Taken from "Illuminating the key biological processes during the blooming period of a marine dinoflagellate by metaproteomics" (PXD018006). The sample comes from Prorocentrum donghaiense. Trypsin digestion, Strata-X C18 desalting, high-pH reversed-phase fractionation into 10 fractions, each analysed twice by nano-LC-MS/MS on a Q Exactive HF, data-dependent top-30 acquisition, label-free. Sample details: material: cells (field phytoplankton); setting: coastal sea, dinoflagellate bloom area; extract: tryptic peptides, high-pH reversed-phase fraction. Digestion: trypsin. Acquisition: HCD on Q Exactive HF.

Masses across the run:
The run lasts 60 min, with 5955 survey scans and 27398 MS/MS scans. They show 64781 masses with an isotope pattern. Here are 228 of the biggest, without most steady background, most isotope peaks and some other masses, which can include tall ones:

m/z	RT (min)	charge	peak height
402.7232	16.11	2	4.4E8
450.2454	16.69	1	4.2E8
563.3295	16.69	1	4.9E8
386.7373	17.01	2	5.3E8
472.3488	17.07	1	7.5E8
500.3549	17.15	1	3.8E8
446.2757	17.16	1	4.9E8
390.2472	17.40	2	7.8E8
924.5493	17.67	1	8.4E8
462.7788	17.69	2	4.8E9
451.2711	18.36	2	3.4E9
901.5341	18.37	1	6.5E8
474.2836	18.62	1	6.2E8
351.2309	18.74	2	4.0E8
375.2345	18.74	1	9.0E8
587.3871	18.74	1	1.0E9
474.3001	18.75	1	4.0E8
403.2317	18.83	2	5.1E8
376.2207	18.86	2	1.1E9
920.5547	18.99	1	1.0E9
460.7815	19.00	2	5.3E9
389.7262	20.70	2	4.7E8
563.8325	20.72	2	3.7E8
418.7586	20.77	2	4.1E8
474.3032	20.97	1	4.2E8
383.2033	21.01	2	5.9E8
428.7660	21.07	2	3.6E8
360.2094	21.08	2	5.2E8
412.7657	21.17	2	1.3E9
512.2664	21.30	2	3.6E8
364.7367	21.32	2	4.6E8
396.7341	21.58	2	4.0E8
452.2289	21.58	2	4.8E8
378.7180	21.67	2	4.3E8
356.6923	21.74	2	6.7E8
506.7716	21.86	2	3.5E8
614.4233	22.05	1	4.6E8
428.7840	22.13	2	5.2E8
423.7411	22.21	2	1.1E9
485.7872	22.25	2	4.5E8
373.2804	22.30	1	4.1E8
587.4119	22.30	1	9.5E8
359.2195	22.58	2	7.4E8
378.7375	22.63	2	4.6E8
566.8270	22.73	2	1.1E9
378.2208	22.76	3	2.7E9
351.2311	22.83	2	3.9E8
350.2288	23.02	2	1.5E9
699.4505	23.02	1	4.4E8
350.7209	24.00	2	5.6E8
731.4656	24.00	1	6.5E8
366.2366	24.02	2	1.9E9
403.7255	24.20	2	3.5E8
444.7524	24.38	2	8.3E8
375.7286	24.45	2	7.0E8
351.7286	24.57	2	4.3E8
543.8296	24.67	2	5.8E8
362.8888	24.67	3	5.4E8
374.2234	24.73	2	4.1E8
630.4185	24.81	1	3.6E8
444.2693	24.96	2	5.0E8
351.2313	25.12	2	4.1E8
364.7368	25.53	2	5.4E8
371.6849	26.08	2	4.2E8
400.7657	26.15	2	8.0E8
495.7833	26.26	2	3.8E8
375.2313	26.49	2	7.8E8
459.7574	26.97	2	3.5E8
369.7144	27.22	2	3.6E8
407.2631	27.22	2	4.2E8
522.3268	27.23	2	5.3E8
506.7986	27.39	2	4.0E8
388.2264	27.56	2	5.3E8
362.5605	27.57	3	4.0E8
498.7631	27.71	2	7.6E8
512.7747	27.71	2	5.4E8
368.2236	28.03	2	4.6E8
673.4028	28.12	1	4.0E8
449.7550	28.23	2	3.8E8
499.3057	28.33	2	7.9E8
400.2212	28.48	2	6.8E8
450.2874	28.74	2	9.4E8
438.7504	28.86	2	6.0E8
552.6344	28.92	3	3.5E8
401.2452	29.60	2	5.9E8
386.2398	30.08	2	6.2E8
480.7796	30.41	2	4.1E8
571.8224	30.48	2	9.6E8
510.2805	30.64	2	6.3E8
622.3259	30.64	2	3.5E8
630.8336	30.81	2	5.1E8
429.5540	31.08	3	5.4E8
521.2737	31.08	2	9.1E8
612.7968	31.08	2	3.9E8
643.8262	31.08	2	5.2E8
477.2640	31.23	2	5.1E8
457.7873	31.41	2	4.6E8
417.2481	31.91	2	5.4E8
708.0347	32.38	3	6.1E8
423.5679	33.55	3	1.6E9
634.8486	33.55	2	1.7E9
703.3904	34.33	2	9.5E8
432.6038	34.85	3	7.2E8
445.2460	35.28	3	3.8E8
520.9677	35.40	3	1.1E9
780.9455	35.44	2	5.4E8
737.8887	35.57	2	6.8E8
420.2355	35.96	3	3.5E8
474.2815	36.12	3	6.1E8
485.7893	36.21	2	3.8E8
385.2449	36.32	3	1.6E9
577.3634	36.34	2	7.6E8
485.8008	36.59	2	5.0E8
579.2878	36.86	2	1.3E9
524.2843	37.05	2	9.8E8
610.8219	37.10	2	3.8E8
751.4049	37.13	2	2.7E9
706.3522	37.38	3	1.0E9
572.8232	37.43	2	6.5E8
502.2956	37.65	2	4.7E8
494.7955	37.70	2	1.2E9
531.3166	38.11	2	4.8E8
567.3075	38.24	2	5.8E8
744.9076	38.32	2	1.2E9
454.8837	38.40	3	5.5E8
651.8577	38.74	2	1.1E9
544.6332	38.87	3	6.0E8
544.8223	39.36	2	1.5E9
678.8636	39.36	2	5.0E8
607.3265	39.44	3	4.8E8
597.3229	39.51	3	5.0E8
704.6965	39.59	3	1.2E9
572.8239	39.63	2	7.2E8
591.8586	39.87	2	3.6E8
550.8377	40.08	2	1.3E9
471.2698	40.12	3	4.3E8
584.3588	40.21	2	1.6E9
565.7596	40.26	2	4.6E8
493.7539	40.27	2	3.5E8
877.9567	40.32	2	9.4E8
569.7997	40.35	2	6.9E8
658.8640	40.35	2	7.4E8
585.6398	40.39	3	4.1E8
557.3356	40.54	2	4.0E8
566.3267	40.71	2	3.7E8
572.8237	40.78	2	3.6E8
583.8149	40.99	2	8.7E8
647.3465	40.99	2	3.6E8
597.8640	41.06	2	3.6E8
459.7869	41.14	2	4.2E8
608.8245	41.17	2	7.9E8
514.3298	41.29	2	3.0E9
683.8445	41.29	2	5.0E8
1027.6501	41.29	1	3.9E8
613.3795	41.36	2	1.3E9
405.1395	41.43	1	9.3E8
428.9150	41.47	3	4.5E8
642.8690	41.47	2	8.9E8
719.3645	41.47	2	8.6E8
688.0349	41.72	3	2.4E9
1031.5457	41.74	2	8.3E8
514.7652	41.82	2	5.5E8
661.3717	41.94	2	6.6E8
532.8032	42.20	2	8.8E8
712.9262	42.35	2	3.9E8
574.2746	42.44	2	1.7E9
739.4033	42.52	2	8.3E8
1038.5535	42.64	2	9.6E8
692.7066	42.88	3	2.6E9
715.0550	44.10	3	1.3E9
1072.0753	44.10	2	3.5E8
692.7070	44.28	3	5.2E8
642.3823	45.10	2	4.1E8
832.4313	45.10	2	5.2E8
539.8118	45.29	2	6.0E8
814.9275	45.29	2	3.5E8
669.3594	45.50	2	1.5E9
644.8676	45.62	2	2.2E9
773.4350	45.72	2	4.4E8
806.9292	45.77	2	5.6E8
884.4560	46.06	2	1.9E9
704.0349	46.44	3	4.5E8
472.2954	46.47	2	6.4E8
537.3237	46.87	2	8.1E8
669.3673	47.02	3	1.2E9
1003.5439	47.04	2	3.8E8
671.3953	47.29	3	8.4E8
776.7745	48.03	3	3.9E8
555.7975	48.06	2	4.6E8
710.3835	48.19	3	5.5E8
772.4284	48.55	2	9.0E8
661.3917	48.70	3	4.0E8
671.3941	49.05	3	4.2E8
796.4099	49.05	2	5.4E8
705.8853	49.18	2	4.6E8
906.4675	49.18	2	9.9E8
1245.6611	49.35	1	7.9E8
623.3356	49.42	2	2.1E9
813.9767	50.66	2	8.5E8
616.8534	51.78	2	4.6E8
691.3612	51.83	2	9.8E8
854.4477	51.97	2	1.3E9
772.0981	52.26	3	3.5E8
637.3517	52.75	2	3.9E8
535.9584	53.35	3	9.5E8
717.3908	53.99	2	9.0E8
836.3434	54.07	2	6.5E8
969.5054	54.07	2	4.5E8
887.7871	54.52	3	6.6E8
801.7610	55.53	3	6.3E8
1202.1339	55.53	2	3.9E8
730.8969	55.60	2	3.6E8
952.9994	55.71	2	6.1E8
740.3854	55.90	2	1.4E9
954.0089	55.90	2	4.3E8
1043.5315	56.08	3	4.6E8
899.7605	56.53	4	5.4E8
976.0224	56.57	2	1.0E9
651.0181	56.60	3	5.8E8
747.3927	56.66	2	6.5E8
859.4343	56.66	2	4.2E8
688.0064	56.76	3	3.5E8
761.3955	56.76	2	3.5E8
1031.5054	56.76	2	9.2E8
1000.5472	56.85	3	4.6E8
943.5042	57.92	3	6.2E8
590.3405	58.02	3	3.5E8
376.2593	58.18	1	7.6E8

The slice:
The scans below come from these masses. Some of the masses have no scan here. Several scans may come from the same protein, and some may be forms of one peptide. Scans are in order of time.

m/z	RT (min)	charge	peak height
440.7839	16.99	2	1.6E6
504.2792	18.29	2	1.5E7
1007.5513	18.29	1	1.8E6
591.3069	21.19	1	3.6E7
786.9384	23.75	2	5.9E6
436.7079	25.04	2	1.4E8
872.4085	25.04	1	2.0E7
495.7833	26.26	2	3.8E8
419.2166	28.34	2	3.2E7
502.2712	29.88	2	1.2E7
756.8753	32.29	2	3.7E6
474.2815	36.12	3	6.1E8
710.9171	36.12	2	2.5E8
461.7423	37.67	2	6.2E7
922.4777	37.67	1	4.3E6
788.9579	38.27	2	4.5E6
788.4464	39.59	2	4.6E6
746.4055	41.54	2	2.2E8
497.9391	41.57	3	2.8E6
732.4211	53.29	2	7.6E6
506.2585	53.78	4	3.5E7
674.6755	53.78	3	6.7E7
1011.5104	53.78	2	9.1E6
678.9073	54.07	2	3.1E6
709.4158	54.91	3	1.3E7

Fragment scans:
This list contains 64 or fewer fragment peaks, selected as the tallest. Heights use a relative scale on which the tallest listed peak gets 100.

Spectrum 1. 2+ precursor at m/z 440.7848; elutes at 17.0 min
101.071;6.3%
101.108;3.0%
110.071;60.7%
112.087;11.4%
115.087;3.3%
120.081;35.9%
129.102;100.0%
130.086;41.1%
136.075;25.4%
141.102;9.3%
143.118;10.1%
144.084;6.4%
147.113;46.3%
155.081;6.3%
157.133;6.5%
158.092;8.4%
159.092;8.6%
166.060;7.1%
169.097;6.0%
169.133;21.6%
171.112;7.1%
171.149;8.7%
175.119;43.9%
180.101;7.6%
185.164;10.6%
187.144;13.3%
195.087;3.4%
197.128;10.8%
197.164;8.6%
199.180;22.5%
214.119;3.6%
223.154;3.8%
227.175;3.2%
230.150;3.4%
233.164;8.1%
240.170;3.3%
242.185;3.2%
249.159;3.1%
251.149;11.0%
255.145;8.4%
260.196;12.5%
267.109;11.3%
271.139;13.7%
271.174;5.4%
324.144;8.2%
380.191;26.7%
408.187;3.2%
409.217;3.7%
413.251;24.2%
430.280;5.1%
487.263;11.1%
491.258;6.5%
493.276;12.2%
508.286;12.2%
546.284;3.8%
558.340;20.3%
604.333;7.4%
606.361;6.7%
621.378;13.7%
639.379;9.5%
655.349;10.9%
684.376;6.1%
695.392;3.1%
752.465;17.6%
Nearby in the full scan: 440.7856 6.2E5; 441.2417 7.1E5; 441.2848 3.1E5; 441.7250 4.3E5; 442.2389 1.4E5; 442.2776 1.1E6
Annotated peaks:
147.113 y1 +K
260.196 y2 +L
639.379 y5 +EHL
752.465 y6 +L
242.185 b2 +KL
508.286 b4 +EH
621.378 b5 +L
129.102 y1-H2O
130.086 y1-NH3
491.258 b4-NH3
101.108 a1
380.191 internal-LEH
493.276 internal-LEHL
110.071 immonium H
Hits:
1. KLEHLLK (confidence 0.95)
Source protein: DCD domain-containing protein (PCOR1329_LOCUS24123, A0ABN9RVN8, Prorocentrum cordatum)

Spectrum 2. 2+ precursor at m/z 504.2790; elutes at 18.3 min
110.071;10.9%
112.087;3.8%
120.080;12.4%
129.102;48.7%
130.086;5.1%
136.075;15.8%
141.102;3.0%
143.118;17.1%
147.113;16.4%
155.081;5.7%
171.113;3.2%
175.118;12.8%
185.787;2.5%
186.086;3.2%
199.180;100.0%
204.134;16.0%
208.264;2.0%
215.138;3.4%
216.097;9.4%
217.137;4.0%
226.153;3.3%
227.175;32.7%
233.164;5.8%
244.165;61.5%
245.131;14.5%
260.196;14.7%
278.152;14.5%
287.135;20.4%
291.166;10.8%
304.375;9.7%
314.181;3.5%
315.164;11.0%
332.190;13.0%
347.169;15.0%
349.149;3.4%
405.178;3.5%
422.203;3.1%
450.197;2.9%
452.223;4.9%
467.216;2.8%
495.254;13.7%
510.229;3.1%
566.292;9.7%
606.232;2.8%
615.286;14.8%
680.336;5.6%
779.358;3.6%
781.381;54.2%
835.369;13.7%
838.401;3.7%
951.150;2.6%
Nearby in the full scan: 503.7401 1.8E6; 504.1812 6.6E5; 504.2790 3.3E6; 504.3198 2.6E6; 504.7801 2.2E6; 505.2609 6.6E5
Annotated peaks:
147.113 y1 +K
204.134 y2 +G
332.190 y3 +Q
495.254 y4 +Y
566.292 y5 +A
680.336 y6 +N
781.381 y7 +T
227.175 b2 +II
129.102 y1-H2O
130.086 y1-NH3
314.181 y3-H2O
315.164 y3-NH3
199.180 a2
186.086 internal-NA
215.138 internal-IT
216.097 internal-TN
287.135 internal-TNA
349.149 internal-NAY
450.197 internal-TNAY
136.075 immonium Y
Hits:
1. IITNAYQGK (confidence 0.99)
Source protein: At4g15545-like C-terminal domain-containing protein (PCOR1329_LOCUS19195, A0ABN9RB12, Prorocentrum cordatum)

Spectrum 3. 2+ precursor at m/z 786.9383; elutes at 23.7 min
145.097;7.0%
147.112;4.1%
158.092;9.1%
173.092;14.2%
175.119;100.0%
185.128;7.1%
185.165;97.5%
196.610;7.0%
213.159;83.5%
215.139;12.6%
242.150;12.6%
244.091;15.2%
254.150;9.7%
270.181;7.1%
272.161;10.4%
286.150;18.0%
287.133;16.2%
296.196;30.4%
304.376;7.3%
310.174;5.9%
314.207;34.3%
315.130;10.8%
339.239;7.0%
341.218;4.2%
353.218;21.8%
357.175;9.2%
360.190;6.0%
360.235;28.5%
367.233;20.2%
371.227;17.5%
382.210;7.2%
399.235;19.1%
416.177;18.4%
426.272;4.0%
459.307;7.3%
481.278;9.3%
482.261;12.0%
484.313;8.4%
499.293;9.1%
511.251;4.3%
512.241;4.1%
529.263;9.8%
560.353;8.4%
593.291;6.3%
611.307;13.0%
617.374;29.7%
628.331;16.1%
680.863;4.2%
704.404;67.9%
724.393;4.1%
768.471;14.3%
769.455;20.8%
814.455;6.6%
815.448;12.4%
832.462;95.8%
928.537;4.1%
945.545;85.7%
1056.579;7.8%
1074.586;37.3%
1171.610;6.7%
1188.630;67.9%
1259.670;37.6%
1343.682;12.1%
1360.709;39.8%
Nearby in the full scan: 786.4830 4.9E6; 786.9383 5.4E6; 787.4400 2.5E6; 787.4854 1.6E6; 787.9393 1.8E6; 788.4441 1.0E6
Annotated peaks: -
Hits: no confident match

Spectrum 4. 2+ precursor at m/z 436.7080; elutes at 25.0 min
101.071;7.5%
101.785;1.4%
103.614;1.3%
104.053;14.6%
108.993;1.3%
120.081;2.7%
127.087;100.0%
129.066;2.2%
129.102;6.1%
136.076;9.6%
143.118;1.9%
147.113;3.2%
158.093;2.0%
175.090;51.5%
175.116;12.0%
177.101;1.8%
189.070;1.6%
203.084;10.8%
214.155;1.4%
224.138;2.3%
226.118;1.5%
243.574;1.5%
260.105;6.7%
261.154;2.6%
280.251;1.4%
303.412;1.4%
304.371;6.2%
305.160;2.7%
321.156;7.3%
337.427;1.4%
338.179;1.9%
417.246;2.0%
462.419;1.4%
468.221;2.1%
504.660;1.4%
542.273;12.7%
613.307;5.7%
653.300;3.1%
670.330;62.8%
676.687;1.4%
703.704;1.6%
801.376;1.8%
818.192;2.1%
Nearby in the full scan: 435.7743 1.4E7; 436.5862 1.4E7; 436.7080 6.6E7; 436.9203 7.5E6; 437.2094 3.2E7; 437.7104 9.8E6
Annotated peaks:
175.116 y1 +R
338.179 y2 +Y
542.273 y4 +GF
613.307 y5 +A
670.330 y6 +G
801.376 y7 +M
203.084 b2 +AM
260.105 b3 +G
158.093 y1-NH3
321.156 y2-NH3
468.221 y3-NH3
653.300 y6-NH3
175.090 a2
101.071 internal-GA-CO
129.066 internal-GA
189.070 internal-MG
104.053 immonium M
120.081 immonium F
136.076 immonium Y
Hits:
1. AMGAGFYR (confidence 0.99)
Source protein: Ribosomal eL28/Mak16 domain-containing protein (PCOR1329_LOCUS54630, A0ABN9V539, Prorocentrum cordatum)

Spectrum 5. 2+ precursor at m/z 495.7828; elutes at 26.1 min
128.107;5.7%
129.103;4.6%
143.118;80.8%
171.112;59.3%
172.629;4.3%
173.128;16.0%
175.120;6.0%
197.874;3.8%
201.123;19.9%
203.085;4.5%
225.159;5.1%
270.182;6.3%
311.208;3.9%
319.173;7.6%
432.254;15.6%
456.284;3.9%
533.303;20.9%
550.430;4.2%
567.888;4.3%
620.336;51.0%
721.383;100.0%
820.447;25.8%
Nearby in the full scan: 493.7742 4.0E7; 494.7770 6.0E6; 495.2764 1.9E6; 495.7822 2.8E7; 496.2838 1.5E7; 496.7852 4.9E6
Annotated peaks:
175.120 y1 +R
319.173 y3 +SG
432.254 y4 +L
533.303 y5 +T
620.336 y6 +S
721.383 y7 +T
820.447 y8 +V
171.112 b2 +GL
270.182 b3 +V
143.118 a2
173.128 internal-VT-CO
201.123 internal-VT
Hits:
1. GLVTSTLSGR (confidence 0.75)
2. another sequence or form (confidence 0.25)

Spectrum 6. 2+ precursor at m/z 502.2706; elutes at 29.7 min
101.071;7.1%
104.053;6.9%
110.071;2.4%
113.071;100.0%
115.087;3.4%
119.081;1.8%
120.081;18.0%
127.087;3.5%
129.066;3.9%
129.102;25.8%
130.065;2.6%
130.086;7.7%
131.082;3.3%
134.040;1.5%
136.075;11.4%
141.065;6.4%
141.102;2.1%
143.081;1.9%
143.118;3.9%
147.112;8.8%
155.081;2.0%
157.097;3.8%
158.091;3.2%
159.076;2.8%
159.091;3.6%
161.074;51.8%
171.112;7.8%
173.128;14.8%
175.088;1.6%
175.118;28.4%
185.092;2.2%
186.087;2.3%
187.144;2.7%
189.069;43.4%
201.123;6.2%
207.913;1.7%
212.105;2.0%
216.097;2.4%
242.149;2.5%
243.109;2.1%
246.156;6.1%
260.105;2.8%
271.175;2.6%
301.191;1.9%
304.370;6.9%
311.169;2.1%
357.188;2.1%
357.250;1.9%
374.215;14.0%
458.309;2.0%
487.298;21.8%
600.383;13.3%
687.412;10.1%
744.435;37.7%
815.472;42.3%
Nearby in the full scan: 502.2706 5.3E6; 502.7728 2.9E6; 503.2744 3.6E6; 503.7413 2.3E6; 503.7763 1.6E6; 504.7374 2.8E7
Annotated peaks:
175.118 y1 +R
246.156 y2 +A
374.215 y3 +Q
487.298 y4 +L
600.383 y5 +L
687.412 y6 +S
744.435 y7 +G
815.472 y8 +A
189.069 b2 +GM
260.105 b3 +A
158.091 y1-NH3
357.188 y3-NH3
161.074 a2
129.066 internal-AG
173.128 internal-SL-CO
201.123 internal-SL
216.097 internal-AGS
242.149 internal-LQ
101.071 immonium Q
104.053 immonium M
Hits:
1. GMAGSLLQAR (confidence 0.75)
2. another sequence or form (confidence 0.25)

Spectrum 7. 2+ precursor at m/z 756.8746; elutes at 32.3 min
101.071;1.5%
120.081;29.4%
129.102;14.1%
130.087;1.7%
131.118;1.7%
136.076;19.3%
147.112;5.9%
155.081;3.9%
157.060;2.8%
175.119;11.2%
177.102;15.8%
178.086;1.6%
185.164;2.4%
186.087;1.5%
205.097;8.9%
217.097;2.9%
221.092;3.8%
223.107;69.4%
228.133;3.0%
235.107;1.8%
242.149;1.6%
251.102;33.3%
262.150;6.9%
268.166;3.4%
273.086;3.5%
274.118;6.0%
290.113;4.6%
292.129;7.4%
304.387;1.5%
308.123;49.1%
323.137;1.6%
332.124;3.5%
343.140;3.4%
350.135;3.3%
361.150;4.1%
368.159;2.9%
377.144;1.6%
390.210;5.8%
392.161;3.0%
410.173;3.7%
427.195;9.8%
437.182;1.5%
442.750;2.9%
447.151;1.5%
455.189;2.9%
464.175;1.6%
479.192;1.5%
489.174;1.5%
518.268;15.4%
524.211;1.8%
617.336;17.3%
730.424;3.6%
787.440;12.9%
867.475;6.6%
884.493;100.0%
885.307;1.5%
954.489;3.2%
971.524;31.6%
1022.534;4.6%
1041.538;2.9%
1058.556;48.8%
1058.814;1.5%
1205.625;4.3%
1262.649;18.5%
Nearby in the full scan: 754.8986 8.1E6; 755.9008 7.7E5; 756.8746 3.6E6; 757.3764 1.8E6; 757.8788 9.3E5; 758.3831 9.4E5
Annotated peaks:
175.119 y1 +R
262.150 y2 +S
390.210 y3 +Q
518.268 y4 +Q
617.336 y5 +V
730.424 y6 +L
787.440 y7 +G
884.493 y8 +P
442.750 y8++
971.524 y9 +S
1058.556 y10 +S
1205.625 y11 +F
1262.649 y12 +G
251.102 b2 +SY
308.123 b3 +G
455.189 b4 +F
1041.538 y10-NH3
290.113 b3-H2O
437.182 b4-H2O
524.211 b5-H2O
223.107 a2
427.195 a4
155.081 internal-PG
177.102 internal-GF-CO
205.097 internal-GF
217.097 internal-FS-H2O
221.092 internal-YG
228.133 internal-VQ
235.107 internal-FS
268.166 internal-PGL
274.118 internal-GFS-H2O
292.129 internal-GFS
368.159 internal-YGF
101.071 immonium Q
120.081 immonium F
136.076 immonium Y
Hits:
1. SYGFSSPGLVQQSR (confidence 0.99)
Source protein: STT3/PglB/AglB core domain-containing protein (PCOR1329_LOCUS43864, A0ABN9U0B5, Prorocentrum cordatum)

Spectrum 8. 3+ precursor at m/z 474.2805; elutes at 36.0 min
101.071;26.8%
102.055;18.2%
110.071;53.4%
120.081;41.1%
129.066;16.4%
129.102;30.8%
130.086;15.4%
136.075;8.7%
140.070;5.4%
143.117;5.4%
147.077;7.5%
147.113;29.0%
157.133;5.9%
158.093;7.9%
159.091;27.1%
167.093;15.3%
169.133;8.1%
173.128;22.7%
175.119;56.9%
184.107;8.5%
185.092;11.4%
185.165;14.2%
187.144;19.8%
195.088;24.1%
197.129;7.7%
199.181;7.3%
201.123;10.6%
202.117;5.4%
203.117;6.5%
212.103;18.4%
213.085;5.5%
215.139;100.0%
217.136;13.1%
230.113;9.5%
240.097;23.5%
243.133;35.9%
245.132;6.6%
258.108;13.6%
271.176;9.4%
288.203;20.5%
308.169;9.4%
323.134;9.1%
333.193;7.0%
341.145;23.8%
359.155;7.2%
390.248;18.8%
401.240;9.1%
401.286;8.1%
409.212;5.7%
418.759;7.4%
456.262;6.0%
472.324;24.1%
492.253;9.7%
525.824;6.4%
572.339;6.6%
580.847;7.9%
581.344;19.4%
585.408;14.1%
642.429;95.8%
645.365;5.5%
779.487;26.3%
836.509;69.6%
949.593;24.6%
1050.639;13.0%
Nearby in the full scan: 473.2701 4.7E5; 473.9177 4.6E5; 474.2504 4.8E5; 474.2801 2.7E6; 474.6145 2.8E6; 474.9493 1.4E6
Annotated peaks:
175.119 y1 +R
288.203 y2 +L
401.286 y3 +I
472.324 y4 +A
585.408 y5 +L
642.429 y6 +G
779.487 y7 +H
390.248 y7++
836.509 y8 +G
418.759 y8++
949.593 y9 +I
1050.639 y10 +T
525.824 y10++
243.133 b2 +IE
158.093 y1-NH3
271.176 y2-NH3
580.847 y11-H2O++
581.344 y11-NH3++
645.365 y12-H2O++
215.139 a2
167.093 internal-GH-CO
195.088 internal-GH
202.117 internal-QT-CO
212.103 internal-QT-H2O
230.113 internal-QT
240.097 internal-EQ-H2O
258.108 internal-EQ
308.169 internal-IGH
341.145 internal-EQT-H2O
359.155 internal-EQT
101.071 immonium Q
102.055 immonium E
110.071 immonium H
Hits:
1. IEQTIGHGLAILR (confidence 0.50)
2. IEQTLGHGLAILR (confidence 0.50)
The sequence fits with Ile and with Leu.
Source protein: DUF6827 domain-containing protein (PCOR1329_LOCUS59477, A0ABN9VQK2, Prorocentrum cordatum)

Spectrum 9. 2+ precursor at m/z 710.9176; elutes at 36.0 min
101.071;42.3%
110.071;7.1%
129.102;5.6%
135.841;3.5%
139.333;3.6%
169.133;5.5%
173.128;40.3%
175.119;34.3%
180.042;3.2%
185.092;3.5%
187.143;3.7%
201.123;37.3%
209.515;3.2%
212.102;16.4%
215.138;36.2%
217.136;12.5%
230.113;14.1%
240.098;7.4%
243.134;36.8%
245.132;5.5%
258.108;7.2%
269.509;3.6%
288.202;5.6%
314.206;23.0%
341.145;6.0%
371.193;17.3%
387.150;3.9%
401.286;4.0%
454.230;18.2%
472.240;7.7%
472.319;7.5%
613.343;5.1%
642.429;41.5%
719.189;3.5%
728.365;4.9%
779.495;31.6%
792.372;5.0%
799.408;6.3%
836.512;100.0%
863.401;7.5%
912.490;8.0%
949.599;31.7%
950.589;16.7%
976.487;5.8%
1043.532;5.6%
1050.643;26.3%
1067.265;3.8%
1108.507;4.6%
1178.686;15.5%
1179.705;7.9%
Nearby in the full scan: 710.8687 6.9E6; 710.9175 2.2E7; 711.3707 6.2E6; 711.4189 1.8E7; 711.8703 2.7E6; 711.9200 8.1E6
Annotated peaks:
175.119 y1 +R
288.202 y2 +L
401.286 y3 +I
472.319 y4 +A
642.429 y6 +GL
779.495 y7 +H
836.512 y8 +G
949.599 y9 +I
1050.643 y10 +T
243.134 b2 +IE
371.193 b3 +Q
472.240 b4 +T
454.230 b4-H2O
215.138 a2
212.102 internal-QT-H2O
230.113 internal-QT
240.098 internal-EQ-H2O
258.108 internal-EQ
101.071 immonium Q
110.071 immonium H
Hits:
1. IEQTIGHGLAILR (confidence 0.50)
2. IEQTLGHGLAILR (confidence 0.50)
The sequence fits with Ile and with Leu.
Source protein: DUF6827 domain-containing protein (PCOR1329_LOCUS59477, A0ABN9VQK2, Prorocentrum cordatum)

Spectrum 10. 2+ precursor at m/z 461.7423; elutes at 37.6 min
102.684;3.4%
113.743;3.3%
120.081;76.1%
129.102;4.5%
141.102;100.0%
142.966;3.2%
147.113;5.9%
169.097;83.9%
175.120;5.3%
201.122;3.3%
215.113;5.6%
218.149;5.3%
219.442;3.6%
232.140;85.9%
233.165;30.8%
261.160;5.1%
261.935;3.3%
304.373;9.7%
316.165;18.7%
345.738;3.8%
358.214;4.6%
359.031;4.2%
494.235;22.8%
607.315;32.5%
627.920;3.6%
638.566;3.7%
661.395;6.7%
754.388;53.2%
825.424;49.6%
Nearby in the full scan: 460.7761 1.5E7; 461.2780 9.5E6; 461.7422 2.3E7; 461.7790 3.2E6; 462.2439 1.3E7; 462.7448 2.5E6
Annotated peaks:
175.120 y1 +R
232.140 y2 +G
494.235 y4 +FD
607.315 y5 +L
754.388 y6 +F
825.424 y7 +A
169.097 b2 +PA
316.165 b3 +F
215.113 y2-NH3
141.102 a2
233.165 internal-FL-CO
261.160 internal-FL
120.081 immonium F
Hits:
1. PAFLFDGR (confidence 0.99)
Source protein: UDP-glucose 6-dehydrogenase (PCOR1329_LOCUS39441, A0ABN9TII2, Prorocentrum cordatum)

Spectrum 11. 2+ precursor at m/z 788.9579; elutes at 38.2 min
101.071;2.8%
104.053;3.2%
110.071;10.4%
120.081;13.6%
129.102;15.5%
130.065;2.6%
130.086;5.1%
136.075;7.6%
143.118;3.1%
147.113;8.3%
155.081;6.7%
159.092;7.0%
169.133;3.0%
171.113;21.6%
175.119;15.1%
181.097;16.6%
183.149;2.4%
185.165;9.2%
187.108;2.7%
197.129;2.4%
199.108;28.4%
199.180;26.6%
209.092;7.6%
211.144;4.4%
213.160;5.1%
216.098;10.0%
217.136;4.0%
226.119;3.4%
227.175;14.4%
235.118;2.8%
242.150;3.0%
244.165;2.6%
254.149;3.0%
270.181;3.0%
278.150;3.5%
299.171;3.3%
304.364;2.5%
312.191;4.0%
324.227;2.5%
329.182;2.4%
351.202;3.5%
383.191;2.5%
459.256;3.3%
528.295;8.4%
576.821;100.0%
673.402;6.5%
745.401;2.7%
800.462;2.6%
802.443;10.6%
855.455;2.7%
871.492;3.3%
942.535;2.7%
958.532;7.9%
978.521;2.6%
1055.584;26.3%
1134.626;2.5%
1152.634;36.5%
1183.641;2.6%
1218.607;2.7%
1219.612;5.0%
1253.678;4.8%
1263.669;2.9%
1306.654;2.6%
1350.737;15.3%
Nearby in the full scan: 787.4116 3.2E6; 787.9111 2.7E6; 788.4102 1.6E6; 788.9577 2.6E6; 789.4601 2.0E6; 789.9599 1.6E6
Annotated peaks:
175.119 y1 +R
673.402 y7
802.443 y8 +E
958.532 y10 +GV
1055.584 y11 +P
528.295 y11++
1152.634 y12 +P
576.821 y12++
1253.678 y13 +T
1350.737 y14 +P
227.175 b2 +IL
324.227 b3 +P
1134.626 y12-H2O
199.180 a2
155.081 internal-PG
171.113 internal-PT-CO
181.097 internal-PT-H2O
183.149 internal-LP-CO
185.165 internal-LV-CO
199.108 internal-PT
211.144 internal-LP
213.160 internal-LV
216.098 internal-SGA
254.149 internal-PGV
312.191 internal-LPT
351.202 internal-PPGV
383.191 internal-PGVE
Hits:
1. ILPTPPGVESGAALVR (confidence 0.99)
Source protein: RRM domain-containing protein (PCOR1329_LOCUS7229, A0ABN9Q618, Prorocentrum cordatum)

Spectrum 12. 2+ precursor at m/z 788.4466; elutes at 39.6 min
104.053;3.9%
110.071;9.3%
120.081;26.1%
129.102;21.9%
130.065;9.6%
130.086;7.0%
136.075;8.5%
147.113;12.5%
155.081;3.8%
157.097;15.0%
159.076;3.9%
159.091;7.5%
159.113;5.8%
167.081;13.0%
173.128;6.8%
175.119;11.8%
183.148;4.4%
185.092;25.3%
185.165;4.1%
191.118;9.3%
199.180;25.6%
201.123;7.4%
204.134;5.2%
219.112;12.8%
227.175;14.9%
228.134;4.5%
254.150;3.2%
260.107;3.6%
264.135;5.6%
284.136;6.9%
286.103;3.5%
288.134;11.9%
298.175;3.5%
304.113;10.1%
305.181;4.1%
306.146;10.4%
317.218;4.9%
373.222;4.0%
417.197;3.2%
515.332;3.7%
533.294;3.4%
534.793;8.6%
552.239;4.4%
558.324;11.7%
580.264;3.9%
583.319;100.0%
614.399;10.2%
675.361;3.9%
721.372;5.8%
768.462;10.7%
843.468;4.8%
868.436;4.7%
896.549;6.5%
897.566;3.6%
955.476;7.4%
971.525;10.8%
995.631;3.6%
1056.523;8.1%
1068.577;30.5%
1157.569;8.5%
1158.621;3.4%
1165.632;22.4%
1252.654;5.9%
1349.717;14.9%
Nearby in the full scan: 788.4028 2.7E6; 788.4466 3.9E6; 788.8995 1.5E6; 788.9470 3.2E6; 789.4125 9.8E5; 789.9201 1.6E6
Annotated peaks:
175.119 y1 +R
515.332 y5
614.399 y6 +V
843.468 y8 +ND
971.525 y10 +GA
1068.577 y11 +P
534.793 y11++
1165.632 y12 +P
583.319 y12++
1252.654 y13 +S
1349.717 y14 +P
675.361 y14++
227.175 b2 +IL
199.180 a2
155.081 internal-PG
157.097 internal-PS-CO
167.081 internal-PS-H2O
185.092 internal-PS
228.134 internal-VAG
298.175 internal-LPS
552.239 internal-PPGAND
Hits:
1. ILPSPPGANDVAGLVR (confidence 0.99)
Source protein: RRM domain-containing protein (PCOR1329_LOCUS7229, A0ABN9Q618, Prorocentrum cordatum)

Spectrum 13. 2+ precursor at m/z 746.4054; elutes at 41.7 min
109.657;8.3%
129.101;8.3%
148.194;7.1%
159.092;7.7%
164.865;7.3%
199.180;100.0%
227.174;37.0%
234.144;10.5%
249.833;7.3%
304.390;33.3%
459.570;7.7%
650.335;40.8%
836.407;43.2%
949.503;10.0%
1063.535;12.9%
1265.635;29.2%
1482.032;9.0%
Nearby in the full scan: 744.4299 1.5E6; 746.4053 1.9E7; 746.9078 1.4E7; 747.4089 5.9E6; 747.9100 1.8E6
Annotated peaks:
234.144 y2 +SK
650.335 y6
836.407 y7 +W
949.503 y8 +L
1063.535 y9 +N
1265.635 y11 +TT
227.174 b2 +IL
129.101 y1-H2O
199.180 a2
159.092 immonium W
Hits:
1. ILTTNLWSSELSK (confidence 0.99)
Source protein: UDP-glucose 6-dehydrogenase (PCOR1329_LOCUS39441, A0ABN9TII2, Prorocentrum cordatum)

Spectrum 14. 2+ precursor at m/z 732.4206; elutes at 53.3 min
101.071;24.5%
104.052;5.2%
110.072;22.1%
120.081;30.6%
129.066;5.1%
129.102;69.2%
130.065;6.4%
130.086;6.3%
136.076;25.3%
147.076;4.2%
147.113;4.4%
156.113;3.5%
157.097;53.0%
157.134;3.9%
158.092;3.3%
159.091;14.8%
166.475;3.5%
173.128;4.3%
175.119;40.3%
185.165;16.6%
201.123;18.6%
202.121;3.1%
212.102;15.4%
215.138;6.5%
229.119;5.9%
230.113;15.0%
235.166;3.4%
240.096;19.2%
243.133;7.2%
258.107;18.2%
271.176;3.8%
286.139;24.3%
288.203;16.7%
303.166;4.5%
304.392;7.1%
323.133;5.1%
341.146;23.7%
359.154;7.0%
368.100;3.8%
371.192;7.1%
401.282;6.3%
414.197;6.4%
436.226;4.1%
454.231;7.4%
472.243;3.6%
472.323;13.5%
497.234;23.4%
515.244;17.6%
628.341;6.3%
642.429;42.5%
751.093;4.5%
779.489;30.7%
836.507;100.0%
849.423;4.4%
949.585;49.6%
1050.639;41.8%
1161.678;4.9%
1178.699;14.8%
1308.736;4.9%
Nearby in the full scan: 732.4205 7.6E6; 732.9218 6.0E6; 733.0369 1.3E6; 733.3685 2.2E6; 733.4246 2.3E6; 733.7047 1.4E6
Annotated peaks:
175.119 y1 +R
288.203 y2 +L
401.282 y3 +I
472.323 y4 +A
642.429 y6 +GL
779.489 y7 +H
836.507 y8 +G
949.585 y9 +I
1050.639 y10 +T
1178.699 y11 +Q
157.097 b1 +(carb)-I
286.139 b2 +E
414.197 b3 +Q
515.244 b4 +T
158.092 y1-NH3
271.176 y2-NH3
1161.678 y11-NH3
497.234 b4-H2O
129.102 a1
212.102 internal-QT-H2O
215.138 internal-TI
230.113 internal-QT
240.096 internal-EQ-H2O
258.107 internal-EQ
341.146 internal-EQT-H2O
359.154 internal-EQT
472.243 internal-EQTI
101.071 immonium Q
110.072 immonium H
Hits:
1. (carb)-IEQTIGHGLAILR (confidence 0.45)
2. (carb)-IEQTLGHGLAILR (confidence 0.45)
The sequence fits with Ile and with Leu.
Source protein: DUF6827 domain-containing protein (PCOR1329_LOCUS59477, A0ABN9VQK2, Prorocentrum cordatum)

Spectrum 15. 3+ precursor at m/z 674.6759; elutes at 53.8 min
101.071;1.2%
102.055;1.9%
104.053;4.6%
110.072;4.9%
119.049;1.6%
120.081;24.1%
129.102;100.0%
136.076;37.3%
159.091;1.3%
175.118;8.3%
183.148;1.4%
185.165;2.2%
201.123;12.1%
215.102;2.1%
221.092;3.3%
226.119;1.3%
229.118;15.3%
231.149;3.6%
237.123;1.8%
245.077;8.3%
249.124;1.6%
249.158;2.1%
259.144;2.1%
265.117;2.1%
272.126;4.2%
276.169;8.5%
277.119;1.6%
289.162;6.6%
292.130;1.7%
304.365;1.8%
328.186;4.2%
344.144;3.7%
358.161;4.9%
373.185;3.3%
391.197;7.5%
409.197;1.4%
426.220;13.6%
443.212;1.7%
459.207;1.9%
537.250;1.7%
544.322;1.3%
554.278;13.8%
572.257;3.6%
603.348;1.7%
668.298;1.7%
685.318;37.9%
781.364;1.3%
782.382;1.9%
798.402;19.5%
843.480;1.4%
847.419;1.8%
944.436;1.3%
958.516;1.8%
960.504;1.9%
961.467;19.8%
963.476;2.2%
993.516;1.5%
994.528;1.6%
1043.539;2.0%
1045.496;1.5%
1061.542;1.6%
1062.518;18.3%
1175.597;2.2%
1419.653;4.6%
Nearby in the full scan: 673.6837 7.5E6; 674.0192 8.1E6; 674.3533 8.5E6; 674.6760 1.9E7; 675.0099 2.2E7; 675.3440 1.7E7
Annotated peaks:
175.118 y1 +R
289.162 y2 +N
426.220 y3 +H
554.278 y4 +Q
685.318 y5 +M
798.402 y6 +I
961.467 y7 +Y
1062.518 y8 +T
1175.597 y9 +L
1419.653 y11 +DE
276.169 b2 +FK
391.197 b3 +D
603.348 b5 +LV
847.419 b7 +DE
960.504 b8 +L
1061.542 b9 +T
409.197 y3-NH3
537.250 y4-NH3
668.298 y5-NH3
944.436 y7-NH3
1045.496 y8-NH3
259.144 b2-NH3
373.185 b3-H2O
1043.539 b9-H2O
201.123 internal-DL-CO
215.102 internal-VD
229.118 internal-DL
237.123 internal-TY-CO
245.077 internal-DE
265.117 internal-TY
328.186 internal-DLV
344.144 internal-VDE
358.161 internal-DEL
443.212 internal-DLVD
459.207 internal-DELT
101.071 immonium Q
102.055 immonium E
104.053 immonium M
110.072 immonium H
120.081 immonium F
136.076 immonium Y
Hits:
1. FKDLVDELTYIMQHNR (confidence 0.98)
Source protein: VWFA domain-containing protein (PCOR1329_LOCUS14243, A0ABN9QX01, Prorocentrum cordatum)

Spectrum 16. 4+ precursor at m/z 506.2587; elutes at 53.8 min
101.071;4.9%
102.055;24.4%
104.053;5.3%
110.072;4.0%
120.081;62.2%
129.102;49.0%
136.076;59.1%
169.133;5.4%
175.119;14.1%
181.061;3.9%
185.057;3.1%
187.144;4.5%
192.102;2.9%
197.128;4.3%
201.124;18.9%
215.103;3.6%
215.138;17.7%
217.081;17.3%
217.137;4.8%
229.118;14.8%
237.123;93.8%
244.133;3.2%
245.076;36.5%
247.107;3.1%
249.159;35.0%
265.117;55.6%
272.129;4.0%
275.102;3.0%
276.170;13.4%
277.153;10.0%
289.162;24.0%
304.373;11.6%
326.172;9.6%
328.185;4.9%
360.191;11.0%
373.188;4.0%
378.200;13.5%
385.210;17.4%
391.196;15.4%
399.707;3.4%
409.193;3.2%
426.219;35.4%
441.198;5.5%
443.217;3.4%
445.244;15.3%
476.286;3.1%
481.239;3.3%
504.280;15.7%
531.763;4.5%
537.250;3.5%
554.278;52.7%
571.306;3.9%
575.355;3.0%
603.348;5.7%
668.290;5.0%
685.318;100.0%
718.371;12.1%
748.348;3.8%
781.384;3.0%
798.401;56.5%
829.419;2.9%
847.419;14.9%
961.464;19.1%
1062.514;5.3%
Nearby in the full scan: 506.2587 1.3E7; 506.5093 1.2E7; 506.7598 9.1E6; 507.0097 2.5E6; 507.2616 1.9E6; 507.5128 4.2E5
Same neutral mass as scan 15, at another charge and at about the same time. Recurring here: scan 15's y1, y2, y3, y4, y5, y6, y7 and y8.
Annotated peaks:
175.119 y1 +R
289.162 y2 +N
426.219 y3 +H
554.278 y4 +Q
685.318 y5 +M
798.401 y6 +I
399.707 y6++
961.464 y7 +Y
481.239 y7++
1062.514 y8 +T
531.763 y8++
276.170 b2 +FK
391.196 b3 +D
504.280 b4 +L
603.348 b5 +V
718.371 b6 +D
847.419 b7 +E
409.193 y3-NH3
537.250 y4-NH3
668.290 y5-NH3
373.188 b3-H2O
244.133 b4-NH3++
476.286 a4
575.355 a5
187.144 internal-LT-CO
197.128 internal-LT-H2O
201.124 internal-DL-CO
215.103 internal-VD
215.138 internal-LT
217.081 internal-DE-CO
229.118 internal-DL
237.123 internal-TY-CO
245.076 internal-DE
247.107 internal-TY-H2O
249.159 internal-YI-CO
265.117 internal-TY
277.153 internal-YI
328.185 internal-DLV
360.191 internal-LTY-H2O
378.200 internal-LTY
101.071 immonium Q
102.055 immonium E
104.053 immonium M
110.072 immonium H
120.081 immonium F
136.076 immonium Y
Hits:
1. FKDLVDELTYIMQHNR (confidence 0.99)
Source protein: VWFA domain-containing protein (PCOR1329_LOCUS14243, A0ABN9QX01, Prorocentrum cordatum)

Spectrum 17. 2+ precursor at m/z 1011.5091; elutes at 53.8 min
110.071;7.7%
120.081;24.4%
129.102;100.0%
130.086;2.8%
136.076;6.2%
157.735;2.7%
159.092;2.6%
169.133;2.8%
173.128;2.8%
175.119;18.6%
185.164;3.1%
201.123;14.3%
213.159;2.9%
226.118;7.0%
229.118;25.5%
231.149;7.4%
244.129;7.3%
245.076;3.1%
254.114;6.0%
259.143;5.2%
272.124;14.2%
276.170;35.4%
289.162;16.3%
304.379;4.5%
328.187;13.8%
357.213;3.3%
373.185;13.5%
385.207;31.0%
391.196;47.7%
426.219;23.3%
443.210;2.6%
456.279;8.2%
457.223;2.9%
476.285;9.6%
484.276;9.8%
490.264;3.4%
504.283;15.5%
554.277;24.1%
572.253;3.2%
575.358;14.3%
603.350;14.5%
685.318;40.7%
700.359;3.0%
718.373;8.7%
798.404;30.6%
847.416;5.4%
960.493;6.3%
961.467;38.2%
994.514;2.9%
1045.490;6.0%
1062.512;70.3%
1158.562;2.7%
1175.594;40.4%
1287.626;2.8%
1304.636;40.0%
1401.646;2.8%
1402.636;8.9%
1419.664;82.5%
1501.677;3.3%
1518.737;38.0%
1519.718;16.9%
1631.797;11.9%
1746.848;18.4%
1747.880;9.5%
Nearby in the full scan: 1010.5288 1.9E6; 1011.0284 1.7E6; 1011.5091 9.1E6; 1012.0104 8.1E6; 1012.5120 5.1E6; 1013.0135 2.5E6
The same neutral mass as scan 16, at another charge and at about the same time. Recurring here: scan 16's y1, y2, y3, y4, y5, y6, y7 and y8.
Annotated peaks:
175.119 y1 +R
289.162 y2 +N
426.219 y3 +H
554.277 y4 +Q
685.318 y5 +M
798.404 y6 +I
961.467 y7 +Y
1062.512 y8 +T
1175.594 y9 +L
1304.636 y10 +E
1419.664 y11 +D
1518.737 y12 +V
1631.797 y13 +L
1746.848 y14 +D
276.170 b2 +FK
391.196 b3 +D
504.283 b4 +L
603.350 b5 +V
718.373 b6 +D
847.416 b7 +E
960.493 b8 +L
1045.490 y8-NH3
1158.562 y9-NH3
1287.626 y10-NH3
1401.646 y11-H2O
1402.636 y11-NH3
259.143 b2-NH3
373.185 b3-H2O
700.359 b6-H2O
476.285 a4
575.358 a5
185.164 internal-LV-CO
201.123 internal-DL-CO
213.159 internal-LV
229.118 internal-DL
244.129 internal-KD
245.076 internal-DE
328.187 internal-DLV
357.213 internal-KDL
443.210 internal-DLVD
456.279 internal-KDLV
110.071 immonium H
120.081 immonium F
136.076 immonium Y
Hits:
1. FKDLVDELTYIMQHNR (confidence 0.99)
Source protein: VWFA domain-containing protein (PCOR1329_LOCUS14243, A0ABN9QX01, Prorocentrum cordatum)

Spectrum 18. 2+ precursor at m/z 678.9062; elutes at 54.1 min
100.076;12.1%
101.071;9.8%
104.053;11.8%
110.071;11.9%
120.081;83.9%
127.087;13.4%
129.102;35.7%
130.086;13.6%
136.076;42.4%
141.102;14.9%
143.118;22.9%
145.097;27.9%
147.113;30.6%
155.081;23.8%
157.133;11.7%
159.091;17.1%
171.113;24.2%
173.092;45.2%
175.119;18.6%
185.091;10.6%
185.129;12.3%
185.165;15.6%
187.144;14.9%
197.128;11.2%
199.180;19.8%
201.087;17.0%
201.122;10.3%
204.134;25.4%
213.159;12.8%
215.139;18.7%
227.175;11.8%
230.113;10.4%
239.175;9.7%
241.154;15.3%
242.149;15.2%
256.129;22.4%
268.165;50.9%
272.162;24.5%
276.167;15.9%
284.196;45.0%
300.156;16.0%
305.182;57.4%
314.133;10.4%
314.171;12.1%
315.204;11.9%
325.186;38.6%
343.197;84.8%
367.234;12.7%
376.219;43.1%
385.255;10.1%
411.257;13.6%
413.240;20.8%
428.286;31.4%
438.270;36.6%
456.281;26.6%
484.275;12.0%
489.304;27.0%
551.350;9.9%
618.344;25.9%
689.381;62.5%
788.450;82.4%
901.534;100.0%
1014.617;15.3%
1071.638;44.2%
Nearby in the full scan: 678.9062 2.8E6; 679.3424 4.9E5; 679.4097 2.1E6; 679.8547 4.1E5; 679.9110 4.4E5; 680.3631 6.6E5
Annotated peaks:
147.113 y1 +K
204.134 y2 +G
305.182 y3 +T
376.219 y4 +A
489.304 y5 +L
618.344 y6 +E
689.381 y7 +A
788.450 y8 +V
901.534 y9 +I
1014.617 y10 +I
1071.638 y11 +G
343.197 b4
456.281 b5 +I
129.102 y1-H2O
130.086 y1-NH3
268.165 b3-H2O
325.186 b4-H2O
438.270 b5-H2O
551.350 b6-H2O
315.204 a4
428.286 a5
143.118 internal-GI-CO
145.097 internal-AT-CO
155.081 internal-AT-H2O
157.133 internal-LA-CO
171.113 internal-GI
173.092 internal-AT
185.129 internal-LA
185.165 internal-IV-CO
199.180 internal-II-CO
201.087 internal-AE
213.159 internal-IV
227.175 internal-II
230.113 internal-ATG
284.196 internal-GII
300.156 internal-VAE
314.171 internal-AEL
413.240 internal-IVAE
Hits:
1. SVVGIIVAELATGK (confidence 0.99)
Source protein: Uncharacterized protein (PCOR1329_LOCUS76329, A0ABN9XFN6, Prorocentrum cordatum)

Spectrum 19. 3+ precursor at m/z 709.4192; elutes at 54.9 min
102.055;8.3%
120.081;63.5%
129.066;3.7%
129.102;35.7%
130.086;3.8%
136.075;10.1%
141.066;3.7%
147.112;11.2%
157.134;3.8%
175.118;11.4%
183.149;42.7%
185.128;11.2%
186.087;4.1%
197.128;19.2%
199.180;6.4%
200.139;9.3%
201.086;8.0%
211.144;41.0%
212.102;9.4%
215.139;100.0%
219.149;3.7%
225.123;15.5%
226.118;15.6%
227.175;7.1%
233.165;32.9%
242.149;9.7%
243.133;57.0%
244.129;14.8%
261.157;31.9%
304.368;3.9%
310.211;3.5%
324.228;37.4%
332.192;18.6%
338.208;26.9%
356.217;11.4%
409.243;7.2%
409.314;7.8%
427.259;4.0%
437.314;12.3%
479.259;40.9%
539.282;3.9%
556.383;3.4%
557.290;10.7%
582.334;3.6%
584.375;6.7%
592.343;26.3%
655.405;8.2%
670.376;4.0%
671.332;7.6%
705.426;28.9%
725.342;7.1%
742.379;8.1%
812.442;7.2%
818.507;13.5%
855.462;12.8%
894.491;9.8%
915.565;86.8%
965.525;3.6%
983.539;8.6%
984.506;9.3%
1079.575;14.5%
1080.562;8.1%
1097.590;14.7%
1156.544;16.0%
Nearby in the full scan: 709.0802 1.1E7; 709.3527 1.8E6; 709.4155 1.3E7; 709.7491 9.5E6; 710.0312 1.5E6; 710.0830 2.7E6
Annotated peaks: -
Hits: no peptide assigned

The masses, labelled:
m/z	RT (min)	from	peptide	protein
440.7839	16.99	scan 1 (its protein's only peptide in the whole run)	KLEHLLK	DCD domain-containing protein (A0ABN9RVN8) (rests on one peptide)
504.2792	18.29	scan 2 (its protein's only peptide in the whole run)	IITNAYQGK	At4g15545-like C-terminal domain-containing protein (A0ABN9RB12) (rests on one peptide)
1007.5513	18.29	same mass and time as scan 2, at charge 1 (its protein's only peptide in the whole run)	IITNAYQGK	At4g15545-like C-terminal domain-containing protein (A0ABN9RB12) (rests on one peptide)
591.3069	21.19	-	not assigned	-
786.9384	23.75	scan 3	not assigned	-
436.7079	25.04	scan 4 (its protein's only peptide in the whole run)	AMGAGFYR	Ribosomal eL28/Mak16 domain-containing protein (A0ABN9V539) (rests on one peptide)
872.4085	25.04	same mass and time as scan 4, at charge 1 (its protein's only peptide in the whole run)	AMGAGFYR	Ribosomal eL28/Mak16 domain-containing protein (A0ABN9V539) (rests on one peptide)
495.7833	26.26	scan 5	GLVTSTLSGR (uncertain)	-
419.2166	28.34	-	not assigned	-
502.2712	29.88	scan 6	GMAGSLLQAR (uncertain)	-
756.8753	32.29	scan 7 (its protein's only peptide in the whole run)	SYGFSSPGLVQQSR	STT3/PglB/AglB core domain-containing protein (A0ABN9U0B5) (rests on one peptide)
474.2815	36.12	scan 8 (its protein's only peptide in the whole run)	IEQTIGHGLAILR (I or L uncertain)	DUF6827 domain-containing protein (A0ABN9VQK2) (rests on one peptide)
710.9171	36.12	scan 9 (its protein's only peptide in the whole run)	IEQTIGHGLAILR (I or L uncertain)	DUF6827 domain-containing protein (A0ABN9VQK2) (rests on one peptide)
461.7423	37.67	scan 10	PAFLFDGR	UDP-glucose 6-dehydrogenase (A0ABN9TII2)
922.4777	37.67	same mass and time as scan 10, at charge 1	PAFLFDGR	UDP-glucose 6-dehydrogenase (A0ABN9TII2)
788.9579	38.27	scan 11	ILPTPPGVESGAALVR	RRM domain-containing protein (A0ABN9Q618)
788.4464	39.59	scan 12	ILPSPPGANDVAGLVR	RRM domain-containing protein (A0ABN9Q618)
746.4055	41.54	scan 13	ILTTNLWSSELSK	UDP-glucose 6-dehydrogenase (A0ABN9TII2)
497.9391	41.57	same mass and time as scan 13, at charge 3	ILTTNLWSSELSK	UDP-glucose 6-dehydrogenase (A0ABN9TII2)
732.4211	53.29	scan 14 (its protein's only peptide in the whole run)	(carb)-IEQTIGHGLAILR (I or L uncertain)	DUF6827 domain-containing protein (A0ABN9VQK2) (rests on one peptide)
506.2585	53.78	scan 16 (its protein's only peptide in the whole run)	FKDLVDELTYIMQHNR	VWFA domain-containing protein (A0ABN9QX01) (rests on one peptide)
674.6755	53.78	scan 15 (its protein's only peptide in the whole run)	FKDLVDELTYIMQHNR	VWFA domain-containing protein (A0ABN9QX01) (rests on one peptide)
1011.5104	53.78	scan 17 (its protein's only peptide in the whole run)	FKDLVDELTYIMQHNR	VWFA domain-containing protein (A0ABN9QX01) (rests on one peptide)
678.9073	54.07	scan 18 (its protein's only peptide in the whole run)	SVVGIIVAELATGK	Uncharacterized protein (A0ABN9XFN6) (rests on one peptide)
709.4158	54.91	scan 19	not assigned	-

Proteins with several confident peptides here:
- Scans 10 and 13: 2 peptides of UDP-glucose 6-dehydrogenase (PCOR1329_LOCUS39441, A0ABN9TII2, Prorocentrum cordatum). These scans cover residues 189-201 and 413-420 of its 450 residues.
- Scans 11 and 12: 2 peptides of RRM domain-containing protein (PCOR1329_LOCUS7229, A0ABN9Q618, Prorocentrum cordatum). These scans cover residues 45-60 and 384-399 of its 642 residues.